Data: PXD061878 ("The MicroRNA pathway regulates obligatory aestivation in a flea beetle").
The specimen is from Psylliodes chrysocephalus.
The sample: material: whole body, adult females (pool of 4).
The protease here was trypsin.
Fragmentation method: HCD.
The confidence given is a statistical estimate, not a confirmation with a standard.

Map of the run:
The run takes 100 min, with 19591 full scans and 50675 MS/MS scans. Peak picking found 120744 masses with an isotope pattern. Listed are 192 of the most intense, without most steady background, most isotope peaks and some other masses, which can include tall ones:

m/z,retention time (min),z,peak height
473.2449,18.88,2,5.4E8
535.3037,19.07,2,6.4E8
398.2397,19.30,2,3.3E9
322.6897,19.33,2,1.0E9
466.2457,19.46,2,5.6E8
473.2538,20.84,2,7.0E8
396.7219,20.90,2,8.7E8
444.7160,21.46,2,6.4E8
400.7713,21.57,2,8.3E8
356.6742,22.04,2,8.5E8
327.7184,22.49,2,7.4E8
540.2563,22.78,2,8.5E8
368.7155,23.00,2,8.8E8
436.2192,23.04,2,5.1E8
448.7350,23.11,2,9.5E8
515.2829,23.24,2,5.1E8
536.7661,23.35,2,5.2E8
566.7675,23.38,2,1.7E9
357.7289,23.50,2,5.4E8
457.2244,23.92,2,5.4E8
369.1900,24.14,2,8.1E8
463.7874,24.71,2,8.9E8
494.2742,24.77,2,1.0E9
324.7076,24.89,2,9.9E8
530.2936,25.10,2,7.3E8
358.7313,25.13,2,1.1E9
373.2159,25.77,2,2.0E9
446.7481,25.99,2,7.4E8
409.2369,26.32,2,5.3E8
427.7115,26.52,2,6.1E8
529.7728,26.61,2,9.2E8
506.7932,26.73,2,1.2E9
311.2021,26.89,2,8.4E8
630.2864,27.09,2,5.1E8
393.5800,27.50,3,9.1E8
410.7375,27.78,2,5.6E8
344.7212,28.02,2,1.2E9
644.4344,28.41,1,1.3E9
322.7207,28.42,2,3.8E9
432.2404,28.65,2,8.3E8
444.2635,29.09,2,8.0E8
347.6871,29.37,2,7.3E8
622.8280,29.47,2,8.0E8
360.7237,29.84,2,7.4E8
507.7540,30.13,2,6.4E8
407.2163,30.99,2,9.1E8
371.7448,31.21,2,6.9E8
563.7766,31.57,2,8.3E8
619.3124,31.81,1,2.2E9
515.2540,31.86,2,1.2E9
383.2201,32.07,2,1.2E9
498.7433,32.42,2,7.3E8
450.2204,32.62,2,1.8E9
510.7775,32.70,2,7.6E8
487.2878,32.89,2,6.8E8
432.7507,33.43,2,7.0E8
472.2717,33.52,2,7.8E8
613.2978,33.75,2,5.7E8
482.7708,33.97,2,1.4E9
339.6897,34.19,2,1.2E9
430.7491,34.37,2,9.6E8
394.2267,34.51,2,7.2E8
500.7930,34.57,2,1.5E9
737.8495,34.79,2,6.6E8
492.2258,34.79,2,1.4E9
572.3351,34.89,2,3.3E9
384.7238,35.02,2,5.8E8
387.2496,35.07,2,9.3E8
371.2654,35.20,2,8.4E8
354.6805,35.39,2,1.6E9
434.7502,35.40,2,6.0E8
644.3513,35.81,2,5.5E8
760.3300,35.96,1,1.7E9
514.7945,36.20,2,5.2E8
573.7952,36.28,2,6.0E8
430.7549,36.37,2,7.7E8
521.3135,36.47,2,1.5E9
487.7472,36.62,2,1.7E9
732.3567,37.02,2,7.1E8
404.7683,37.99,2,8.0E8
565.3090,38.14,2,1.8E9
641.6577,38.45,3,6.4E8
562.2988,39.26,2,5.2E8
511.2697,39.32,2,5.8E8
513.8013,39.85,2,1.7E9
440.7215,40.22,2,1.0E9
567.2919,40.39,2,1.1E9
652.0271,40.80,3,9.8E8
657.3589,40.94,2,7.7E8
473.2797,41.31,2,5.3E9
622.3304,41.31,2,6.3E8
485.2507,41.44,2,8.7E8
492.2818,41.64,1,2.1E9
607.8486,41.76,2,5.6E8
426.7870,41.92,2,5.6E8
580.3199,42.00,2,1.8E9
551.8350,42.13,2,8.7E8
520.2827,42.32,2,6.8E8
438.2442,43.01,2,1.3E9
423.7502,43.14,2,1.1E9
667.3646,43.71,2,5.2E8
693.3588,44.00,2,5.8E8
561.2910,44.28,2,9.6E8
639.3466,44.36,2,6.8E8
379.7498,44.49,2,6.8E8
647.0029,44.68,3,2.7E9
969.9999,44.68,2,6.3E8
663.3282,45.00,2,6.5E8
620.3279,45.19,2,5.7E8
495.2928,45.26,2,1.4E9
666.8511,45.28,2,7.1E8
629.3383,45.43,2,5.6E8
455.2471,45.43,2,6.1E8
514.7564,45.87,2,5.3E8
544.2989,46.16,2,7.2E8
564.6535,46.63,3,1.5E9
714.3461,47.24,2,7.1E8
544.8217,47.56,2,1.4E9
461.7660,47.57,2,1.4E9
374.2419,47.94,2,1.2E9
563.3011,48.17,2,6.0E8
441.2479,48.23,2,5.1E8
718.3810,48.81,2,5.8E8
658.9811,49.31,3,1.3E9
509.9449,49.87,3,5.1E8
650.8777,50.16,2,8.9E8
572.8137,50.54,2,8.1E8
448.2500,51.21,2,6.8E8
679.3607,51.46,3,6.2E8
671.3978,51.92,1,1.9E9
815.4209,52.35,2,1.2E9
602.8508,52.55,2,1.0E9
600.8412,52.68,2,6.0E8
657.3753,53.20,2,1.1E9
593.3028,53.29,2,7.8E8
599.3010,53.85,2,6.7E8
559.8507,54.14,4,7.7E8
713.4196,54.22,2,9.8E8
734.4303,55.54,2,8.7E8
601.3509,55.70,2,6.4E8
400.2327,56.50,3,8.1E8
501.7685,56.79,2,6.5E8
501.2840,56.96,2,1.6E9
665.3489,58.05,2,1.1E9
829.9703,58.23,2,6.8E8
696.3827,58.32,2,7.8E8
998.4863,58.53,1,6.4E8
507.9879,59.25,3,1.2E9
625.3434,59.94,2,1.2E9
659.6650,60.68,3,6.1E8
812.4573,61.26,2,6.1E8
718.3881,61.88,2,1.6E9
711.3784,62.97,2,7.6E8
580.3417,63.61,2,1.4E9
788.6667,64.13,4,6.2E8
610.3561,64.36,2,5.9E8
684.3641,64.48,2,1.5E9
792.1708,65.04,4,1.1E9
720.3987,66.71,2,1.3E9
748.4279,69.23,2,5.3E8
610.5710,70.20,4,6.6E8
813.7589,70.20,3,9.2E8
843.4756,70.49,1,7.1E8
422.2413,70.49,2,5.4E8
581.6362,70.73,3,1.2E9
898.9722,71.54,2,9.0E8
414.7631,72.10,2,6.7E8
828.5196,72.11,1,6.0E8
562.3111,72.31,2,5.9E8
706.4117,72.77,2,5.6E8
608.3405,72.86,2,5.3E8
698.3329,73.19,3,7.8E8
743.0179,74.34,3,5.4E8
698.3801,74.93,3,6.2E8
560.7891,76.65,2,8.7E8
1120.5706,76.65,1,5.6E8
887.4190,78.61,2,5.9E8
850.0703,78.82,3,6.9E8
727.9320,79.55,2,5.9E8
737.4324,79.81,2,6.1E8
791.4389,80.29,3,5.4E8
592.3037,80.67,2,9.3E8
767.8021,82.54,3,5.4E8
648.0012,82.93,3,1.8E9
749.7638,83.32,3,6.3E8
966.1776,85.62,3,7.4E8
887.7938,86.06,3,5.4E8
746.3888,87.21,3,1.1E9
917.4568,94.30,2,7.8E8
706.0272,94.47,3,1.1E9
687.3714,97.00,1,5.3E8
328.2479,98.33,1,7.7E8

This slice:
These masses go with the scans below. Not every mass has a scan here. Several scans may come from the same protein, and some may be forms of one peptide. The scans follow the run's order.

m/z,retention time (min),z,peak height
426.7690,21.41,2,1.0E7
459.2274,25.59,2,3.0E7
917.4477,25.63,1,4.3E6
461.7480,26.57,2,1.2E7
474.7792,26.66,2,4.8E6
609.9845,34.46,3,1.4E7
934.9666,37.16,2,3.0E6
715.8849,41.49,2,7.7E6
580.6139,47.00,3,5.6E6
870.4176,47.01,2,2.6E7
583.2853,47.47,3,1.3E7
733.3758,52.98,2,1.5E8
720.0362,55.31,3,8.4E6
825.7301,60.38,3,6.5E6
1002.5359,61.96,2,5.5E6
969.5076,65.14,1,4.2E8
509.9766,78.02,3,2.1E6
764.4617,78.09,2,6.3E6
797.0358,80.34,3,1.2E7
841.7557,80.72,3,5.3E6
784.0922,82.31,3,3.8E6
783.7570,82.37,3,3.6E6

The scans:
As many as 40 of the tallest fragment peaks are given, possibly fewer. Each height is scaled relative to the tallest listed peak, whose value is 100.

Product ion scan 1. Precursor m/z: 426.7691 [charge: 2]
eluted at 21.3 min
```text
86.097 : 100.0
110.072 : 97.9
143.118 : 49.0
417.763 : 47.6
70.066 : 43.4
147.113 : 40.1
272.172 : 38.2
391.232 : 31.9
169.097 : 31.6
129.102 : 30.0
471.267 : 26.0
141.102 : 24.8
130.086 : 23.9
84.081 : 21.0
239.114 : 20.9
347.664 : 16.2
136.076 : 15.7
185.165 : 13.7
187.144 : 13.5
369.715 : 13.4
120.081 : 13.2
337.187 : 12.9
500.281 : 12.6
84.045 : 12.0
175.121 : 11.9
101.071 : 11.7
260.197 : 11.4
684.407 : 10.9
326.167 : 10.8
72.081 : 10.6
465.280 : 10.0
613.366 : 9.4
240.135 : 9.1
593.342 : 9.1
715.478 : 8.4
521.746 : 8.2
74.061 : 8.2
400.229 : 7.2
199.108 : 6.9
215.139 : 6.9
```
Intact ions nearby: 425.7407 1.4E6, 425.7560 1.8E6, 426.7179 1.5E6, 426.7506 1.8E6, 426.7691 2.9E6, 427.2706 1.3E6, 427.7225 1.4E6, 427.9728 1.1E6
Top hit: HTLLQIK [99%]
Fragment annotation: {"imm. T": 74.061, "imm. Q-NH3": 84.045, "imm. K-NH3": 84.081, "imm. L/I": 86.097, "imm. Q": 101.071, "imm. H": 110.072, "y1-H2O": 129.102, "y1-NH3": 130.086, "y1": 147.113, "int TL-CO": 187.144, "int TL": 215.139, "b2": 239.114, "y2": 260.197, "prec-H2O++": 417.763, "b4": 465.280, "b5": 593.342, "y6": 715.478}

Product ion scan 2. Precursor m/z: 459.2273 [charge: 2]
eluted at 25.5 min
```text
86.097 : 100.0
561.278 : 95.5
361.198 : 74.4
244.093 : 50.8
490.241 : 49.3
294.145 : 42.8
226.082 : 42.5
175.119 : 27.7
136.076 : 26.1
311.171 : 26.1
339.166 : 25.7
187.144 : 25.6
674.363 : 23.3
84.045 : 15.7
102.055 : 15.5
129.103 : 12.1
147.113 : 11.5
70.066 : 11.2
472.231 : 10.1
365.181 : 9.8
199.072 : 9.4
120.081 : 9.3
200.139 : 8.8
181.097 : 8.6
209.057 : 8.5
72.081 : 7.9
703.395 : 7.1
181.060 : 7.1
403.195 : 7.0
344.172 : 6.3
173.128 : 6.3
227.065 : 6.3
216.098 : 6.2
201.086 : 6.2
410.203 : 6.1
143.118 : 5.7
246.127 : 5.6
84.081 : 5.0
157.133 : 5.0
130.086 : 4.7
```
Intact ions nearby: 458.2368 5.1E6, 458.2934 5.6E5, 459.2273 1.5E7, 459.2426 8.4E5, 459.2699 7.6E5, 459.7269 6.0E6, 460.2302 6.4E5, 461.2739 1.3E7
Top hit: ENIAEWR [99%]
Fragment annotation: {"imm. E-H2O": 84.045, "imm. L/I": 86.097, "a1": 102.055, "y1": 175.119, "int AE": 201.086, "a2": 216.098, "b2-H2O": 226.082, "b2-NH3": 227.065, "b2": 244.093, "b3-H2O": 339.166, "y2-NH3": 344.172, "y2": 361.198, "b4-H2O": 410.203, "y3-H2O": 472.231, "y3": 490.241, "y4": 561.278, "y5": 674.363}

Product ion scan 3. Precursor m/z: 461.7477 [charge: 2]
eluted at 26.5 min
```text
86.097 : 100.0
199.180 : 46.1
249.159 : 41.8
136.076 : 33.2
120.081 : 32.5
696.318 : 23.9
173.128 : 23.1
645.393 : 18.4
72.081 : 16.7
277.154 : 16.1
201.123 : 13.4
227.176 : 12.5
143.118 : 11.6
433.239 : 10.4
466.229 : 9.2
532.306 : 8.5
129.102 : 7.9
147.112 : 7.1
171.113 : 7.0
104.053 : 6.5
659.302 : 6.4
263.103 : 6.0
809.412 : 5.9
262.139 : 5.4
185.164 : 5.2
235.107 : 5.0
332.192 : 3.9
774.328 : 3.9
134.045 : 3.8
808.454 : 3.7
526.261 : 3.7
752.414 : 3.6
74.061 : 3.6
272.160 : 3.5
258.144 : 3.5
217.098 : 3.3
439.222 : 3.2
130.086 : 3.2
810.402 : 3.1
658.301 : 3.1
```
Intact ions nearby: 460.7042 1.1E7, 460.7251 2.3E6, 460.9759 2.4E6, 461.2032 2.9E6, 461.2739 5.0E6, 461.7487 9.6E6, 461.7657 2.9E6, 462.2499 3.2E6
Top hit: ILTEGFDK [99%]
Fragment annotation: {"imm. T": 74.061, "imm. L/I": 86.097, "imm. F": 120.081, "y1-H2O": 129.102, "y1-NH3": 130.086, "y1": 147.112, "a2": 199.180, "b2": 227.176, "int FD-CO": 235.107, "y2": 262.139, "int FD": 263.103, "y4": 466.229, "y6": 696.318}

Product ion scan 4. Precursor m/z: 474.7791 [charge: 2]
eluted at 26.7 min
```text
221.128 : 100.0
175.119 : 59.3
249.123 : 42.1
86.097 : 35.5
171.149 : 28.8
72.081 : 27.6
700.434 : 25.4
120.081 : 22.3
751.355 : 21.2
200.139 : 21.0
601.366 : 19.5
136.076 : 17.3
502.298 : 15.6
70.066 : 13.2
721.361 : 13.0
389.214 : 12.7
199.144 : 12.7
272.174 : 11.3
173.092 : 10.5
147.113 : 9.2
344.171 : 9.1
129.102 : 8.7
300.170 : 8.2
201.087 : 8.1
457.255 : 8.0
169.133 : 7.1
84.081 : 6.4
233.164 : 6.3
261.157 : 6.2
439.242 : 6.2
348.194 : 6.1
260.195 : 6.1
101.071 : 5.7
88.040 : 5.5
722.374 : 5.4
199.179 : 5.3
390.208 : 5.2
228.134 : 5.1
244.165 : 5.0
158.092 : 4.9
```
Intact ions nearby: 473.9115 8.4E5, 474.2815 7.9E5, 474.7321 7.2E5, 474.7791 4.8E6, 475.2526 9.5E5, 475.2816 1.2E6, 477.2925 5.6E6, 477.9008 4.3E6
Top hit: TFVVINQK [99%]
Fragment annotation: {"imm. V": 72.081, "imm. K-NH3": 84.081, "imm. L/I": 86.097, "imm. Q": 101.071, "imm. F": 120.081, "y1-H2O": 129.102, "y1": 147.113, "int VV-CO": 171.149, "int VV": 199.144, "int IN-CO": 200.139, "a2": 221.128, "int IN": 228.134, "b2": 249.123, "b3": 348.194, "y3": 389.214, "y4": 502.298, "y5": 601.366, "y6": 700.434}

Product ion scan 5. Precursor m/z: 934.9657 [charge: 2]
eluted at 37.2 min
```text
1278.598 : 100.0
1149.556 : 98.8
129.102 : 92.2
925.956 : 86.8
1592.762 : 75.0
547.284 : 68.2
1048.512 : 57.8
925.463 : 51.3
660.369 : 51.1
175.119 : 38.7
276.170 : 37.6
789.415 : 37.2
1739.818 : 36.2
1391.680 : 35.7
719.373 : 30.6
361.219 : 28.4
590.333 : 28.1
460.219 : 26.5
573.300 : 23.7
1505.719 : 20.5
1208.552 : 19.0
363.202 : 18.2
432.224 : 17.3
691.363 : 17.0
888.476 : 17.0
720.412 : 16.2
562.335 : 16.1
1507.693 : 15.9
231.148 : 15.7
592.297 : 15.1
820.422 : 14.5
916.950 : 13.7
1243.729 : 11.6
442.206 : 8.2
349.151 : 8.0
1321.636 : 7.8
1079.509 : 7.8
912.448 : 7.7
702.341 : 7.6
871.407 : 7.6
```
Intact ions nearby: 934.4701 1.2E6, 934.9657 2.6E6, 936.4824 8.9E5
Top hit: KFSNLETC[Carbamidomethyl]VEIGESVR with an M+1 precursor [99%]
Fragment annotation: {"y1": 175.119, "b2": 276.170, "int FSN": 349.151, "y3": 361.219, "b3": 363.202, "b4-NH3": 460.219, "y5": 547.284, "a5": 562.335, "b5-NH3": 573.300, "b5": 590.333, "y6": 660.369, "b6-NH3": 702.341, "b6": 719.373, "y7": 789.415, "b7": 820.422, "y8": 888.476, "prec-H2O++": 925.463, "prec-NH3++": 925.956, "y9": 1048.512, "b9": 1079.509, "y10": 1149.556, "b10": 1208.552, "y11": 1278.598, "b11": 1321.636, "y12": 1391.680, "y13": 1505.719, "b13": 1507.693, "y14": 1592.762, "y15": 1739.818}

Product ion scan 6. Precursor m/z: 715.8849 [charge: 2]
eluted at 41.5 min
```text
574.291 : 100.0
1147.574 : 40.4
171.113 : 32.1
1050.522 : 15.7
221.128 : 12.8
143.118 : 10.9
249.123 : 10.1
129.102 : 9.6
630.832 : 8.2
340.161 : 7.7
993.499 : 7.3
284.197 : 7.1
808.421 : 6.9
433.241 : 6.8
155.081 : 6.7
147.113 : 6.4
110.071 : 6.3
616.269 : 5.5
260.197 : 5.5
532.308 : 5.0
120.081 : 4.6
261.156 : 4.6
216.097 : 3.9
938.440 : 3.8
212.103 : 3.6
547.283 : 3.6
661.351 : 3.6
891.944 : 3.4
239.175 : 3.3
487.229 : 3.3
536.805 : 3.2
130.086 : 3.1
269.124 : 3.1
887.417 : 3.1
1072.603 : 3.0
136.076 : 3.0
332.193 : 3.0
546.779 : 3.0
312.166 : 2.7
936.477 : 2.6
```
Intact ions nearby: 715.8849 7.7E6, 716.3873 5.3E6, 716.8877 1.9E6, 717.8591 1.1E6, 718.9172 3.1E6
Top hit: AVIPGGGAFEVTANK [99%]
Fragment annotation: {"imm. F": 120.081, "y1-H2O": 129.102, "y1-NH3": 130.086, "a2": 143.118, "y1": 147.113, "int PG": 155.081, "b2": 171.113, "int PGG": 212.103, "y2": 261.156, "int PGGG": 269.124, "b3": 284.197, "y3": 332.193, "int PGGGA": 340.161, "y4": 433.241, "int PGGGAF": 487.229, "y5": 532.308, "y12++": 574.291, "y13++": 630.832, "y6": 661.351, "y7": 808.421, "y9": 936.477, "y10": 993.499, "y11": 1050.522, "y12": 1147.574}

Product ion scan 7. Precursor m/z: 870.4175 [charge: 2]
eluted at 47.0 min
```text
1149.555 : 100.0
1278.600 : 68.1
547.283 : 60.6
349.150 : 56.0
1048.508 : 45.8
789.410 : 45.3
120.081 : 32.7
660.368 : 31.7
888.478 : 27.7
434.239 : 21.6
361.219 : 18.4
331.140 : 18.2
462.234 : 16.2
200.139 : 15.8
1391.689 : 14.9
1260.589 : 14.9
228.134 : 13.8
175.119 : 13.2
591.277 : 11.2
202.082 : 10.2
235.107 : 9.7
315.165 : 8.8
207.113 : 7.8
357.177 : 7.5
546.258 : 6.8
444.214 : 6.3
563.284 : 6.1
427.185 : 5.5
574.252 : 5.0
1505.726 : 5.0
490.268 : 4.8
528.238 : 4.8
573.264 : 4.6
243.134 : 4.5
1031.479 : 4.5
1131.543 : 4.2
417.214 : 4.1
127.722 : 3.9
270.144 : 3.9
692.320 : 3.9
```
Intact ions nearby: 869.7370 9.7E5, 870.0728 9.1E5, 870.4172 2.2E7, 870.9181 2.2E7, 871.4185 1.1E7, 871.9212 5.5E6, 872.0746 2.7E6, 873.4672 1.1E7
Top hit: FSNLETC[Carbamidomethyl]VEIGESVR [99%]
Fragment annotation: {"imm. F": 120.081, "y1": 175.119, "int NL-CO": 200.139, "int SN": 202.082, "a2": 207.113, "int NL": 228.134, "b2": 235.107, "int LE": 243.134, "int SNL": 315.165, "b3-H2O": 331.140, "b3": 349.150, "int NLE": 357.177, "y3": 361.219, "a4": 434.239, "b4": 462.234, "y5": 547.283, "a5": 563.284, "b5-H2O": 573.264, "b5-NH3": 574.252, "b5": 591.277, "y6": 660.368, "b6": 692.320, "y7": 789.410, "y8": 888.478, "y9-NH3": 1031.479, "y9": 1048.508, "y10-H2O": 1131.543, "y10": 1149.555, "y11-H2O": 1260.589, "y11": 1278.600, "y12": 1391.689, "y13": 1505.726}

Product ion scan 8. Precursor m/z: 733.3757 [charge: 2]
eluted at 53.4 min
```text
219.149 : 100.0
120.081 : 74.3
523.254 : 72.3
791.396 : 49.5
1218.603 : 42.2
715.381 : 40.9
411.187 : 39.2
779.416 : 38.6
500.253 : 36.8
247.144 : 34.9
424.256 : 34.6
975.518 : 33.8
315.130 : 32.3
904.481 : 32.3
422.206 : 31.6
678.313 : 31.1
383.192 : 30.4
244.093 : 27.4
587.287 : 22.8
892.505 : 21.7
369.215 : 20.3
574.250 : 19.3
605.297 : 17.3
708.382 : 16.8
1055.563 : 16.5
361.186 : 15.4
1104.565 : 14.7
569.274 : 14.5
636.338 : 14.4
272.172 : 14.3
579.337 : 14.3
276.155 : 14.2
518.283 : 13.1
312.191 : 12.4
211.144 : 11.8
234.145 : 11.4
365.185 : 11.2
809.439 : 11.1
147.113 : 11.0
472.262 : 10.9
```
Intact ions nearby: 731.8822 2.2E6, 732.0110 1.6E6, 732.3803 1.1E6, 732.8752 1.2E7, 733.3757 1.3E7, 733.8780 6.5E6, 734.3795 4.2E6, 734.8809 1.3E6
Top hit: [Gln->pyro-Glu]-QADIYIAEGLHPR [98%]
Fragment annotation: {"y2": 272.172, "a4": 383.192, "b4": 411.187, "b5": 574.250, "y5": 579.337, "y6": 708.382, "y7": 779.416, "y8": 892.505, "y9": 1055.563}
Likely co-fragmented peptide: FVNEAILC[Carbamidomethyl]LEEK [z=2] - y1 147.113, b2 247.144, y2 276.155, b3 361.186, y4 518.283, y5 678.313, y6 791.396, y7 904.481, y8 975.518, y9 1104.565, y10 1218.603

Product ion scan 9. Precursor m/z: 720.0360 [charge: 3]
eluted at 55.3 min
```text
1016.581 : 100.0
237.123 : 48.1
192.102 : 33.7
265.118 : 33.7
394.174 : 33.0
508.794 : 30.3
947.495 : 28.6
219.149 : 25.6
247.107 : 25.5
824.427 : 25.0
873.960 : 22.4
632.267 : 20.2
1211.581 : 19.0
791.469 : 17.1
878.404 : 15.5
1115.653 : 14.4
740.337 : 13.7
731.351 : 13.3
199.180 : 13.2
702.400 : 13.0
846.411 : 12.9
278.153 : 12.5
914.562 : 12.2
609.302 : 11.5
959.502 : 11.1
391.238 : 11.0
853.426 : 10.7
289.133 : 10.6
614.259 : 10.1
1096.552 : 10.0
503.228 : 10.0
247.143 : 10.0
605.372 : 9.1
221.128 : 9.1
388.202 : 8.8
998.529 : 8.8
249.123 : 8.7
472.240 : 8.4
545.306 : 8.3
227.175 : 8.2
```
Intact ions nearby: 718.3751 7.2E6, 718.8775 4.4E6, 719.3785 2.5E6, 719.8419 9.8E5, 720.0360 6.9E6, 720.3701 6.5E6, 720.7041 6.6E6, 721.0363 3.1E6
Top hit: YTFVEDC[Carbamidomethyl]KVPQSVTILMK [99%]
Fragment annotation: {"int IL-CO": 199.180, "int FV-CO": 219.149, "int TF-CO": 221.128, "int IL": 227.175, "a2": 237.123, "b2-H2O": 247.107, "int FV": 247.143, "int TF": 249.123, "b2": 265.118, "y2": 278.153, "int C[Carbamidomethyl]K": 289.133, "int C[Carbamidomethyl]KV": 388.202, "y3": 391.238, "b3-H2O": 394.174, "int DC[Carbamidomethyl]KV": 503.228, "y9++": 508.794, "y5": 605.372, "y7": 791.469, "y14++": 824.427, "y15++": 873.960, "y16++": 947.495, "y9": 1016.581, "y10": 1115.653}

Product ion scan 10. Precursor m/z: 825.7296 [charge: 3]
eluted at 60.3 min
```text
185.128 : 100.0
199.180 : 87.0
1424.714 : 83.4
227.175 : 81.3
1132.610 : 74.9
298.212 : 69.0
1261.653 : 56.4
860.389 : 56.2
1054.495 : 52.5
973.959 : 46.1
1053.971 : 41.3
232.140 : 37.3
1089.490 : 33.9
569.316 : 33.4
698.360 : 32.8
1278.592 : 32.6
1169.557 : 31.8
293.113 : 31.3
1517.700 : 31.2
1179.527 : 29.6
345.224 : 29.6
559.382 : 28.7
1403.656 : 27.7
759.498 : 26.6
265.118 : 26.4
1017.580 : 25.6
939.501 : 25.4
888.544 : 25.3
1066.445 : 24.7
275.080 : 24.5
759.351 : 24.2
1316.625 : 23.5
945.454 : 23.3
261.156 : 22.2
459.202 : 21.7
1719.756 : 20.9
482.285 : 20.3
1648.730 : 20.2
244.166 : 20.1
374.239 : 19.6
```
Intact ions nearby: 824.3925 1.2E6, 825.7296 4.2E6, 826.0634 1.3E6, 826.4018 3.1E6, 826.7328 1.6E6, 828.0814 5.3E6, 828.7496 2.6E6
Top hit: LALAC[Carbamidomethyl]GGIAMNSFDDLQESHLGR [99%]
Fragment annotation: {"b2": 185.128, "y2": 232.140, "int C[Carbamidomethyl]GG": 275.080, "b3": 298.212, "y3": 345.224, "y4": 482.285, "y5": 569.316, "y6": 698.360, "y13++": 759.351, "y15++": 860.389, "y8": 939.501, "y17++": 945.454, "y18++": 973.959, "y19++": 1053.971, "y20++": 1089.490, "y10": 1169.557, "y11": 1316.625, "y12": 1403.656, "y13": 1517.700, "y14": 1648.730}

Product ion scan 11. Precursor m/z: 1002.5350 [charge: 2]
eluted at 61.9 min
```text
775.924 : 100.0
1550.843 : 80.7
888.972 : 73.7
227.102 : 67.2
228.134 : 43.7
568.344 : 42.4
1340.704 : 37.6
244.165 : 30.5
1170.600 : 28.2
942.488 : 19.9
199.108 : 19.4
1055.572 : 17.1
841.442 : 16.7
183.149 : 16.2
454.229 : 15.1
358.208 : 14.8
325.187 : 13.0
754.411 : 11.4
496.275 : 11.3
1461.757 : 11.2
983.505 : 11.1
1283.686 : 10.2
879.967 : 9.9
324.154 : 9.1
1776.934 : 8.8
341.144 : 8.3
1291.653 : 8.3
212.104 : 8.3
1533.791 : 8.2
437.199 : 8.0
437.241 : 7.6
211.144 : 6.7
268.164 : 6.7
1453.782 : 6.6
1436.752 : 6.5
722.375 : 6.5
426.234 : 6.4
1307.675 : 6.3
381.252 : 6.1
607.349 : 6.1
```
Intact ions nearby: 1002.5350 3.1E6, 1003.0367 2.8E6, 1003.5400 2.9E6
Top hit: LNPEPIGLDLTSGEPINPK [99%]
Fragment annotation: {"int PI-CO": 183.149, "int PE-CO": 199.108, "int PI": 211.144, "int NP": 212.104, "int PE": 227.102, "b2": 228.134, "y2": 244.165, "int PIG": 268.164, "int PEP": 324.154, "b3": 325.187, "int NPE": 341.144, "y3": 358.208, "int PIGL": 381.252, "a4": 426.234, "b4-NH3": 437.199, "int PEPI": 437.241, "b4": 454.229, "int PIGLD": 496.275, "y5": 568.344, "y7": 754.411, "y15++": 775.924, "y8": 841.442, "y17-H2O++": 879.967, "y17++": 888.972, "y9": 942.488, "y10": 1055.572, "y11": 1170.600, "y12": 1283.686, "b13": 1307.675, "y13": 1340.704, "y14": 1453.782, "b15": 1533.791, "y15": 1550.843, "y17": 1776.934}

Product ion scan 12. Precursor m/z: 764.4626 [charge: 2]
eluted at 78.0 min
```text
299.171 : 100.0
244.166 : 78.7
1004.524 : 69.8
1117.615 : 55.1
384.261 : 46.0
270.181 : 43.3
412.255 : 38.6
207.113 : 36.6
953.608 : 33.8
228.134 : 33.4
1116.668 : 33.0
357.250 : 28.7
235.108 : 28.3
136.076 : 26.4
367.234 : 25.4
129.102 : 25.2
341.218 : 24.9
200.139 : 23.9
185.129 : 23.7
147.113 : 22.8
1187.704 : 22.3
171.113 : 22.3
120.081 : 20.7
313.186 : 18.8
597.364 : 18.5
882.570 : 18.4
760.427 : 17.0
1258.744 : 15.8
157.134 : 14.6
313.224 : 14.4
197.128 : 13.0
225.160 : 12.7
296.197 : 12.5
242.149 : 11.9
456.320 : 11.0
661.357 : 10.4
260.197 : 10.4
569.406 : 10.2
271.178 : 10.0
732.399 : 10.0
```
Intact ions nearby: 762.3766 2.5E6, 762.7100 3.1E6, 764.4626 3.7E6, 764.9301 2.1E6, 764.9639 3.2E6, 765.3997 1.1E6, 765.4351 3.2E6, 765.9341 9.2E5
Top hit: LGVAAYAEALLVIPK [99%]
Fragment annotation: {"y1-H2O": 129.102, "imm. Y": 136.076, "y1": 147.113, "b2": 171.113, "int GVA": 228.134, "int VAA": 242.149, "y2": 244.166, "b3": 270.181, "int GVAA": 299.171, "a4": 313.224, "b4": 341.218, "y3": 357.250, "a5": 384.261, "b5": 412.255, "y4": 456.320, "y5": 569.406, "y8": 882.570, "y9": 953.608, "y10": 1116.668, "y11": 1187.704, "y12": 1258.744}

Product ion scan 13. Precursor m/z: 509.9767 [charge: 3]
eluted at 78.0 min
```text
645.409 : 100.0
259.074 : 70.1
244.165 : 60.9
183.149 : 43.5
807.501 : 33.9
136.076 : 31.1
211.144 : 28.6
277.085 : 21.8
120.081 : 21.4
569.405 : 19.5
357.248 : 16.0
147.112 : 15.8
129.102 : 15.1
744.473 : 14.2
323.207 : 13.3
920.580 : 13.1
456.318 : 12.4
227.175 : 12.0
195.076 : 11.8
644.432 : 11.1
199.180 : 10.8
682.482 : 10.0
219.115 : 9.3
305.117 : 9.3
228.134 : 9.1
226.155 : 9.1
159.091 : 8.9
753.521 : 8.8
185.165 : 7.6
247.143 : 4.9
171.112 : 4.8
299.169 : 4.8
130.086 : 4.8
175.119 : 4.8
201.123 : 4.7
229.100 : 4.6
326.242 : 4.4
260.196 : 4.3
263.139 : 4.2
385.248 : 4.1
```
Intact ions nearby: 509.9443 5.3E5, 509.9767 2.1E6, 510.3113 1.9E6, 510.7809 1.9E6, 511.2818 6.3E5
The same neutral mass as scan 12, in a different charge state and at about the same time. Shared peaks include that scan's b2, y1, y2, y3, y4 and y5.
Top hit: LGVAAYAEALLVIPK [99%]
Fragment annotation: {"y1-H2O": 129.102, "y1-NH3": 130.086, "imm. Y": 136.076, "y1": 147.112, "b2": 171.112, "y2-H2O": 226.155, "int GVA": 228.134, "y2": 244.165, "int GVAA": 299.169, "b4-H2O": 323.207, "int LLV": 326.242, "y3": 357.248, "y4": 456.318, "y5": 569.405, "y6": 682.482, "y7": 753.521}

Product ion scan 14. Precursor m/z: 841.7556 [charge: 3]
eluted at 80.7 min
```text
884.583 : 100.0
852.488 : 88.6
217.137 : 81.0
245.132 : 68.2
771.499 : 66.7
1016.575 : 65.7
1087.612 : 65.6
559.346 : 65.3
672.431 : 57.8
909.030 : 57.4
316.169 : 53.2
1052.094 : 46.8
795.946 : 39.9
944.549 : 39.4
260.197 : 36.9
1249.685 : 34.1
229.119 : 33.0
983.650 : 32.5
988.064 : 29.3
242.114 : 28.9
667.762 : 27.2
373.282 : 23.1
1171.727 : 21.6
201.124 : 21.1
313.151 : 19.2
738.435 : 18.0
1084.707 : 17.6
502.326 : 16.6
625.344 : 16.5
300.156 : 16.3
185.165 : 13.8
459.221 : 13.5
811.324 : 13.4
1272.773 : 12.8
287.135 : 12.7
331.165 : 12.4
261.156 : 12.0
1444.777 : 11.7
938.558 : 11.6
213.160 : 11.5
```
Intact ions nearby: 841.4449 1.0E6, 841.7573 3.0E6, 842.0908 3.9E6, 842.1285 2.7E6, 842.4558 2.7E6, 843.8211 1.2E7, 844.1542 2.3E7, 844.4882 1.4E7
Top hit: ASTAQDDMTGDGTTSTVLVIGELLK [99%]
Fragment annotation: {"int VL-CO": 185.165, "int TV": 201.124, "int VL": 213.160, "b3-H2O": 242.114, "y2": 260.197, "int IGE": 300.156, "b4-H2O": 313.151, "b4": 331.165, "y3": 373.282, "b5": 459.221, "y4": 502.326, "y5": 559.346, "y6": 672.431, "y7": 771.499, "y17++": 852.488, "y8": 884.583, "y9": 983.650, "y10": 1084.707, "y11": 1171.727, "y12": 1272.773}

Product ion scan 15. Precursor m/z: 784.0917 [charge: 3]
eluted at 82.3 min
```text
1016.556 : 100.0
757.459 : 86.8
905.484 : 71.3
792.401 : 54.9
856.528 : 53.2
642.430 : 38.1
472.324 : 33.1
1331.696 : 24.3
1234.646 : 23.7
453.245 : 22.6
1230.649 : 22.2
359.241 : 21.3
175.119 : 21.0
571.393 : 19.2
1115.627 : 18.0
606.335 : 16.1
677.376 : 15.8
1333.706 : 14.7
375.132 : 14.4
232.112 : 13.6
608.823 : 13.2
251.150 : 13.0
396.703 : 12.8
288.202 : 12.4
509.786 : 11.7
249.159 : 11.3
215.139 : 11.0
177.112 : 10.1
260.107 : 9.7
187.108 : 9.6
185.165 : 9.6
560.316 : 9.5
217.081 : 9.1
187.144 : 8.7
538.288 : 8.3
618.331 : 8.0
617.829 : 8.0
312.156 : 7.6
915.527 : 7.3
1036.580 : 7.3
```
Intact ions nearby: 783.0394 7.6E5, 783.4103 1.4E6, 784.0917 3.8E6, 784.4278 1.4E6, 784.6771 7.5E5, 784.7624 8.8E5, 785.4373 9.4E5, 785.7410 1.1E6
Top hit: LHQNLADLLTDVC[Carbamidomethyl]VDAVLAIR with an M+1 precursor [99%]
Fragment annotation: {"y1": 175.119, "int LT-CO": 187.144, "int LT": 215.139, "int TD": 217.081, "int VC[Carbamidomethyl]-CO": 232.112, "b2": 251.150, "int VC[Carbamidomethyl]": 260.107, "y2": 288.202, "y3": 359.241, "int DVC[Carbamidomethyl]": 375.132, "b7++": 396.703, "b8++": 453.245, "y4": 472.324, "b9++": 509.786, "b10++": 560.316, "y5": 571.393, "b5": 606.335, "b11-H2O++": 608.823, "b11++": 617.829, "b11++ isotope": 618.331, "y6": 642.430, "b6": 677.376, "y7": 757.459, "b7": 792.401, "y8": 856.528, "b8": 905.484, "y9": 1016.556, "y10": 1115.627, "y11": 1230.649, "b11": 1234.646, "y12": 1331.696, "b12": 1333.706}

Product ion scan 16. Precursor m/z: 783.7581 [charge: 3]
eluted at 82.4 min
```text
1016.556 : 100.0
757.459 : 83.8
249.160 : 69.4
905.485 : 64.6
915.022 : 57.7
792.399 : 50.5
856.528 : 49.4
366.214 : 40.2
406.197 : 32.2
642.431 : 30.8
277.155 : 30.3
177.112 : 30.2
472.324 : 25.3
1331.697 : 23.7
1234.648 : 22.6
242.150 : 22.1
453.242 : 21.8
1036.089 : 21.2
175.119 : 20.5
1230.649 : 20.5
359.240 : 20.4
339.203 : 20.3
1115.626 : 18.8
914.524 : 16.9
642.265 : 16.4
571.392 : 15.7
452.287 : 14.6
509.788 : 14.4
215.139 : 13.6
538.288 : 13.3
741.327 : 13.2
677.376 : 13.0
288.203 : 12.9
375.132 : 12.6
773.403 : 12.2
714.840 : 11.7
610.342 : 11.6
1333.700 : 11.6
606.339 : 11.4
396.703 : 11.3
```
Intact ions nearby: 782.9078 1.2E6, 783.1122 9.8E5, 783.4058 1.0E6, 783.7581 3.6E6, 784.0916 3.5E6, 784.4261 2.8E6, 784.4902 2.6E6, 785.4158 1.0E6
Top hit: LHQNLADLLTDVC[Carbamidomethyl]VDAVLAIR [99%]
Fragment annotation: {"y1": 175.119, "int LT": 215.139, "y2": 288.203, "y3": 359.240, "int DVC[Carbamidomethyl]": 375.132, "b7++": 396.703, "b8++": 453.242, "y4": 472.324, "b9++": 509.788, "y5": 571.392, "b5": 606.339, "y6": 642.431, "b6": 677.376, "y7": 757.459, "b7": 792.399, "y8": 856.528, "b8": 905.485, "y9": 1016.556, "y10": 1115.626, "y11": 1230.649, "b11": 1234.648, "y12": 1331.697, "b12": 1333.700}

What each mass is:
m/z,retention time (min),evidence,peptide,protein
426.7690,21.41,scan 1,HTLLQIK,Chaperonin (A0A9P0D070)
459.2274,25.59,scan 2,ENIAEWR,ribose-phosphate diphosphokinase (A0A9P0CKQ8)
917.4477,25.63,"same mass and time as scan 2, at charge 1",ENIAEWR,ribose-phosphate diphosphokinase (A0A9P0CKQ8)
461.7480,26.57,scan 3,ILTEGFDK,Chaperonin (A0A9P0D070)
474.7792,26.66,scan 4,TFVVINQK,Chaperonin (A0A9P0D070)
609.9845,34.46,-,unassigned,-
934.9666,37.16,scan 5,KFSNLETC[Carbamidomethyl]VEIGESVR with an M+1 precursor,ribose-phosphate diphosphokinase (A0A9P0CKQ8)
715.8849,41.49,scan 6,AVIPGGGAFEVTANK,Chaperonin (A0A9P0D070)
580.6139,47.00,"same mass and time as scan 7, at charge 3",FSNLETC[Carbamidomethyl]VEIGESVR,ribose-phosphate diphosphokinase (A0A9P0CKQ8)
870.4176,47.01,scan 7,FSNLETC[Carbamidomethyl]VEIGESVR,ribose-phosphate diphosphokinase (A0A9P0CKQ8)
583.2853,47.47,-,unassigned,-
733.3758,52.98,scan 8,[Gln->pyro-Glu]-QADIYIAEGLHPR,Chaperonin (A0A9P0D070)
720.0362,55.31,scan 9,YTFVEDC[Carbamidomethyl]KVPQSVTILMK,Chaperonin (A0A9P0D070)
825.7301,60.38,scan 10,LALAC[Carbamidomethyl]GGIAMNSFDDLQESHLGR,Chaperonin (A0A9P0D070)
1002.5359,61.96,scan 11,LNPEPIGLDLTSGEPINPK,Chaperonin (A0A9P0D070)
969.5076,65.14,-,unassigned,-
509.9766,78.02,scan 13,LGVAAYAEALLVIPK,Chaperonin (A0A9P0D070)
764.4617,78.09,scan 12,LGVAAYAEALLVIPK,Chaperonin (A0A9P0D070)
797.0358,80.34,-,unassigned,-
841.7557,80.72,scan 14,ASTAQDDMTGDGTTSTVLVIGELLK,Chaperonin (A0A9P0D070)
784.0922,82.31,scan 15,LHQNLADLLTDVC[Carbamidomethyl]VDAVLAIR with an M+1 precursor,Chaperonin (A0A9P0D070)
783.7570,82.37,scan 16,LHQNLADLLTDVC[Carbamidomethyl]VDAVLAIR,Chaperonin (A0A9P0D070)

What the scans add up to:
- Scans 1, 3, 4, 6, 8, 9, 10, 11, 12, 13, 14, 15 and 16: 11 peptides of Chaperonin (PSYICH_LOCUS12621, A0A9P0D070). These scans cover residues 79-124, 159-179, 287-294, 323-345, 359-376, 381-387, 405-419, 434-448 and 471-489 of its 530 residues.
- Scans 2, 5 and 7: 3 peptides of ribose-phosphate diphosphokinase (PSYICH_LOCUS4971, A0A9P0CKQ8). These scans cover residues 81-96 and 225-231 of its 386 residues.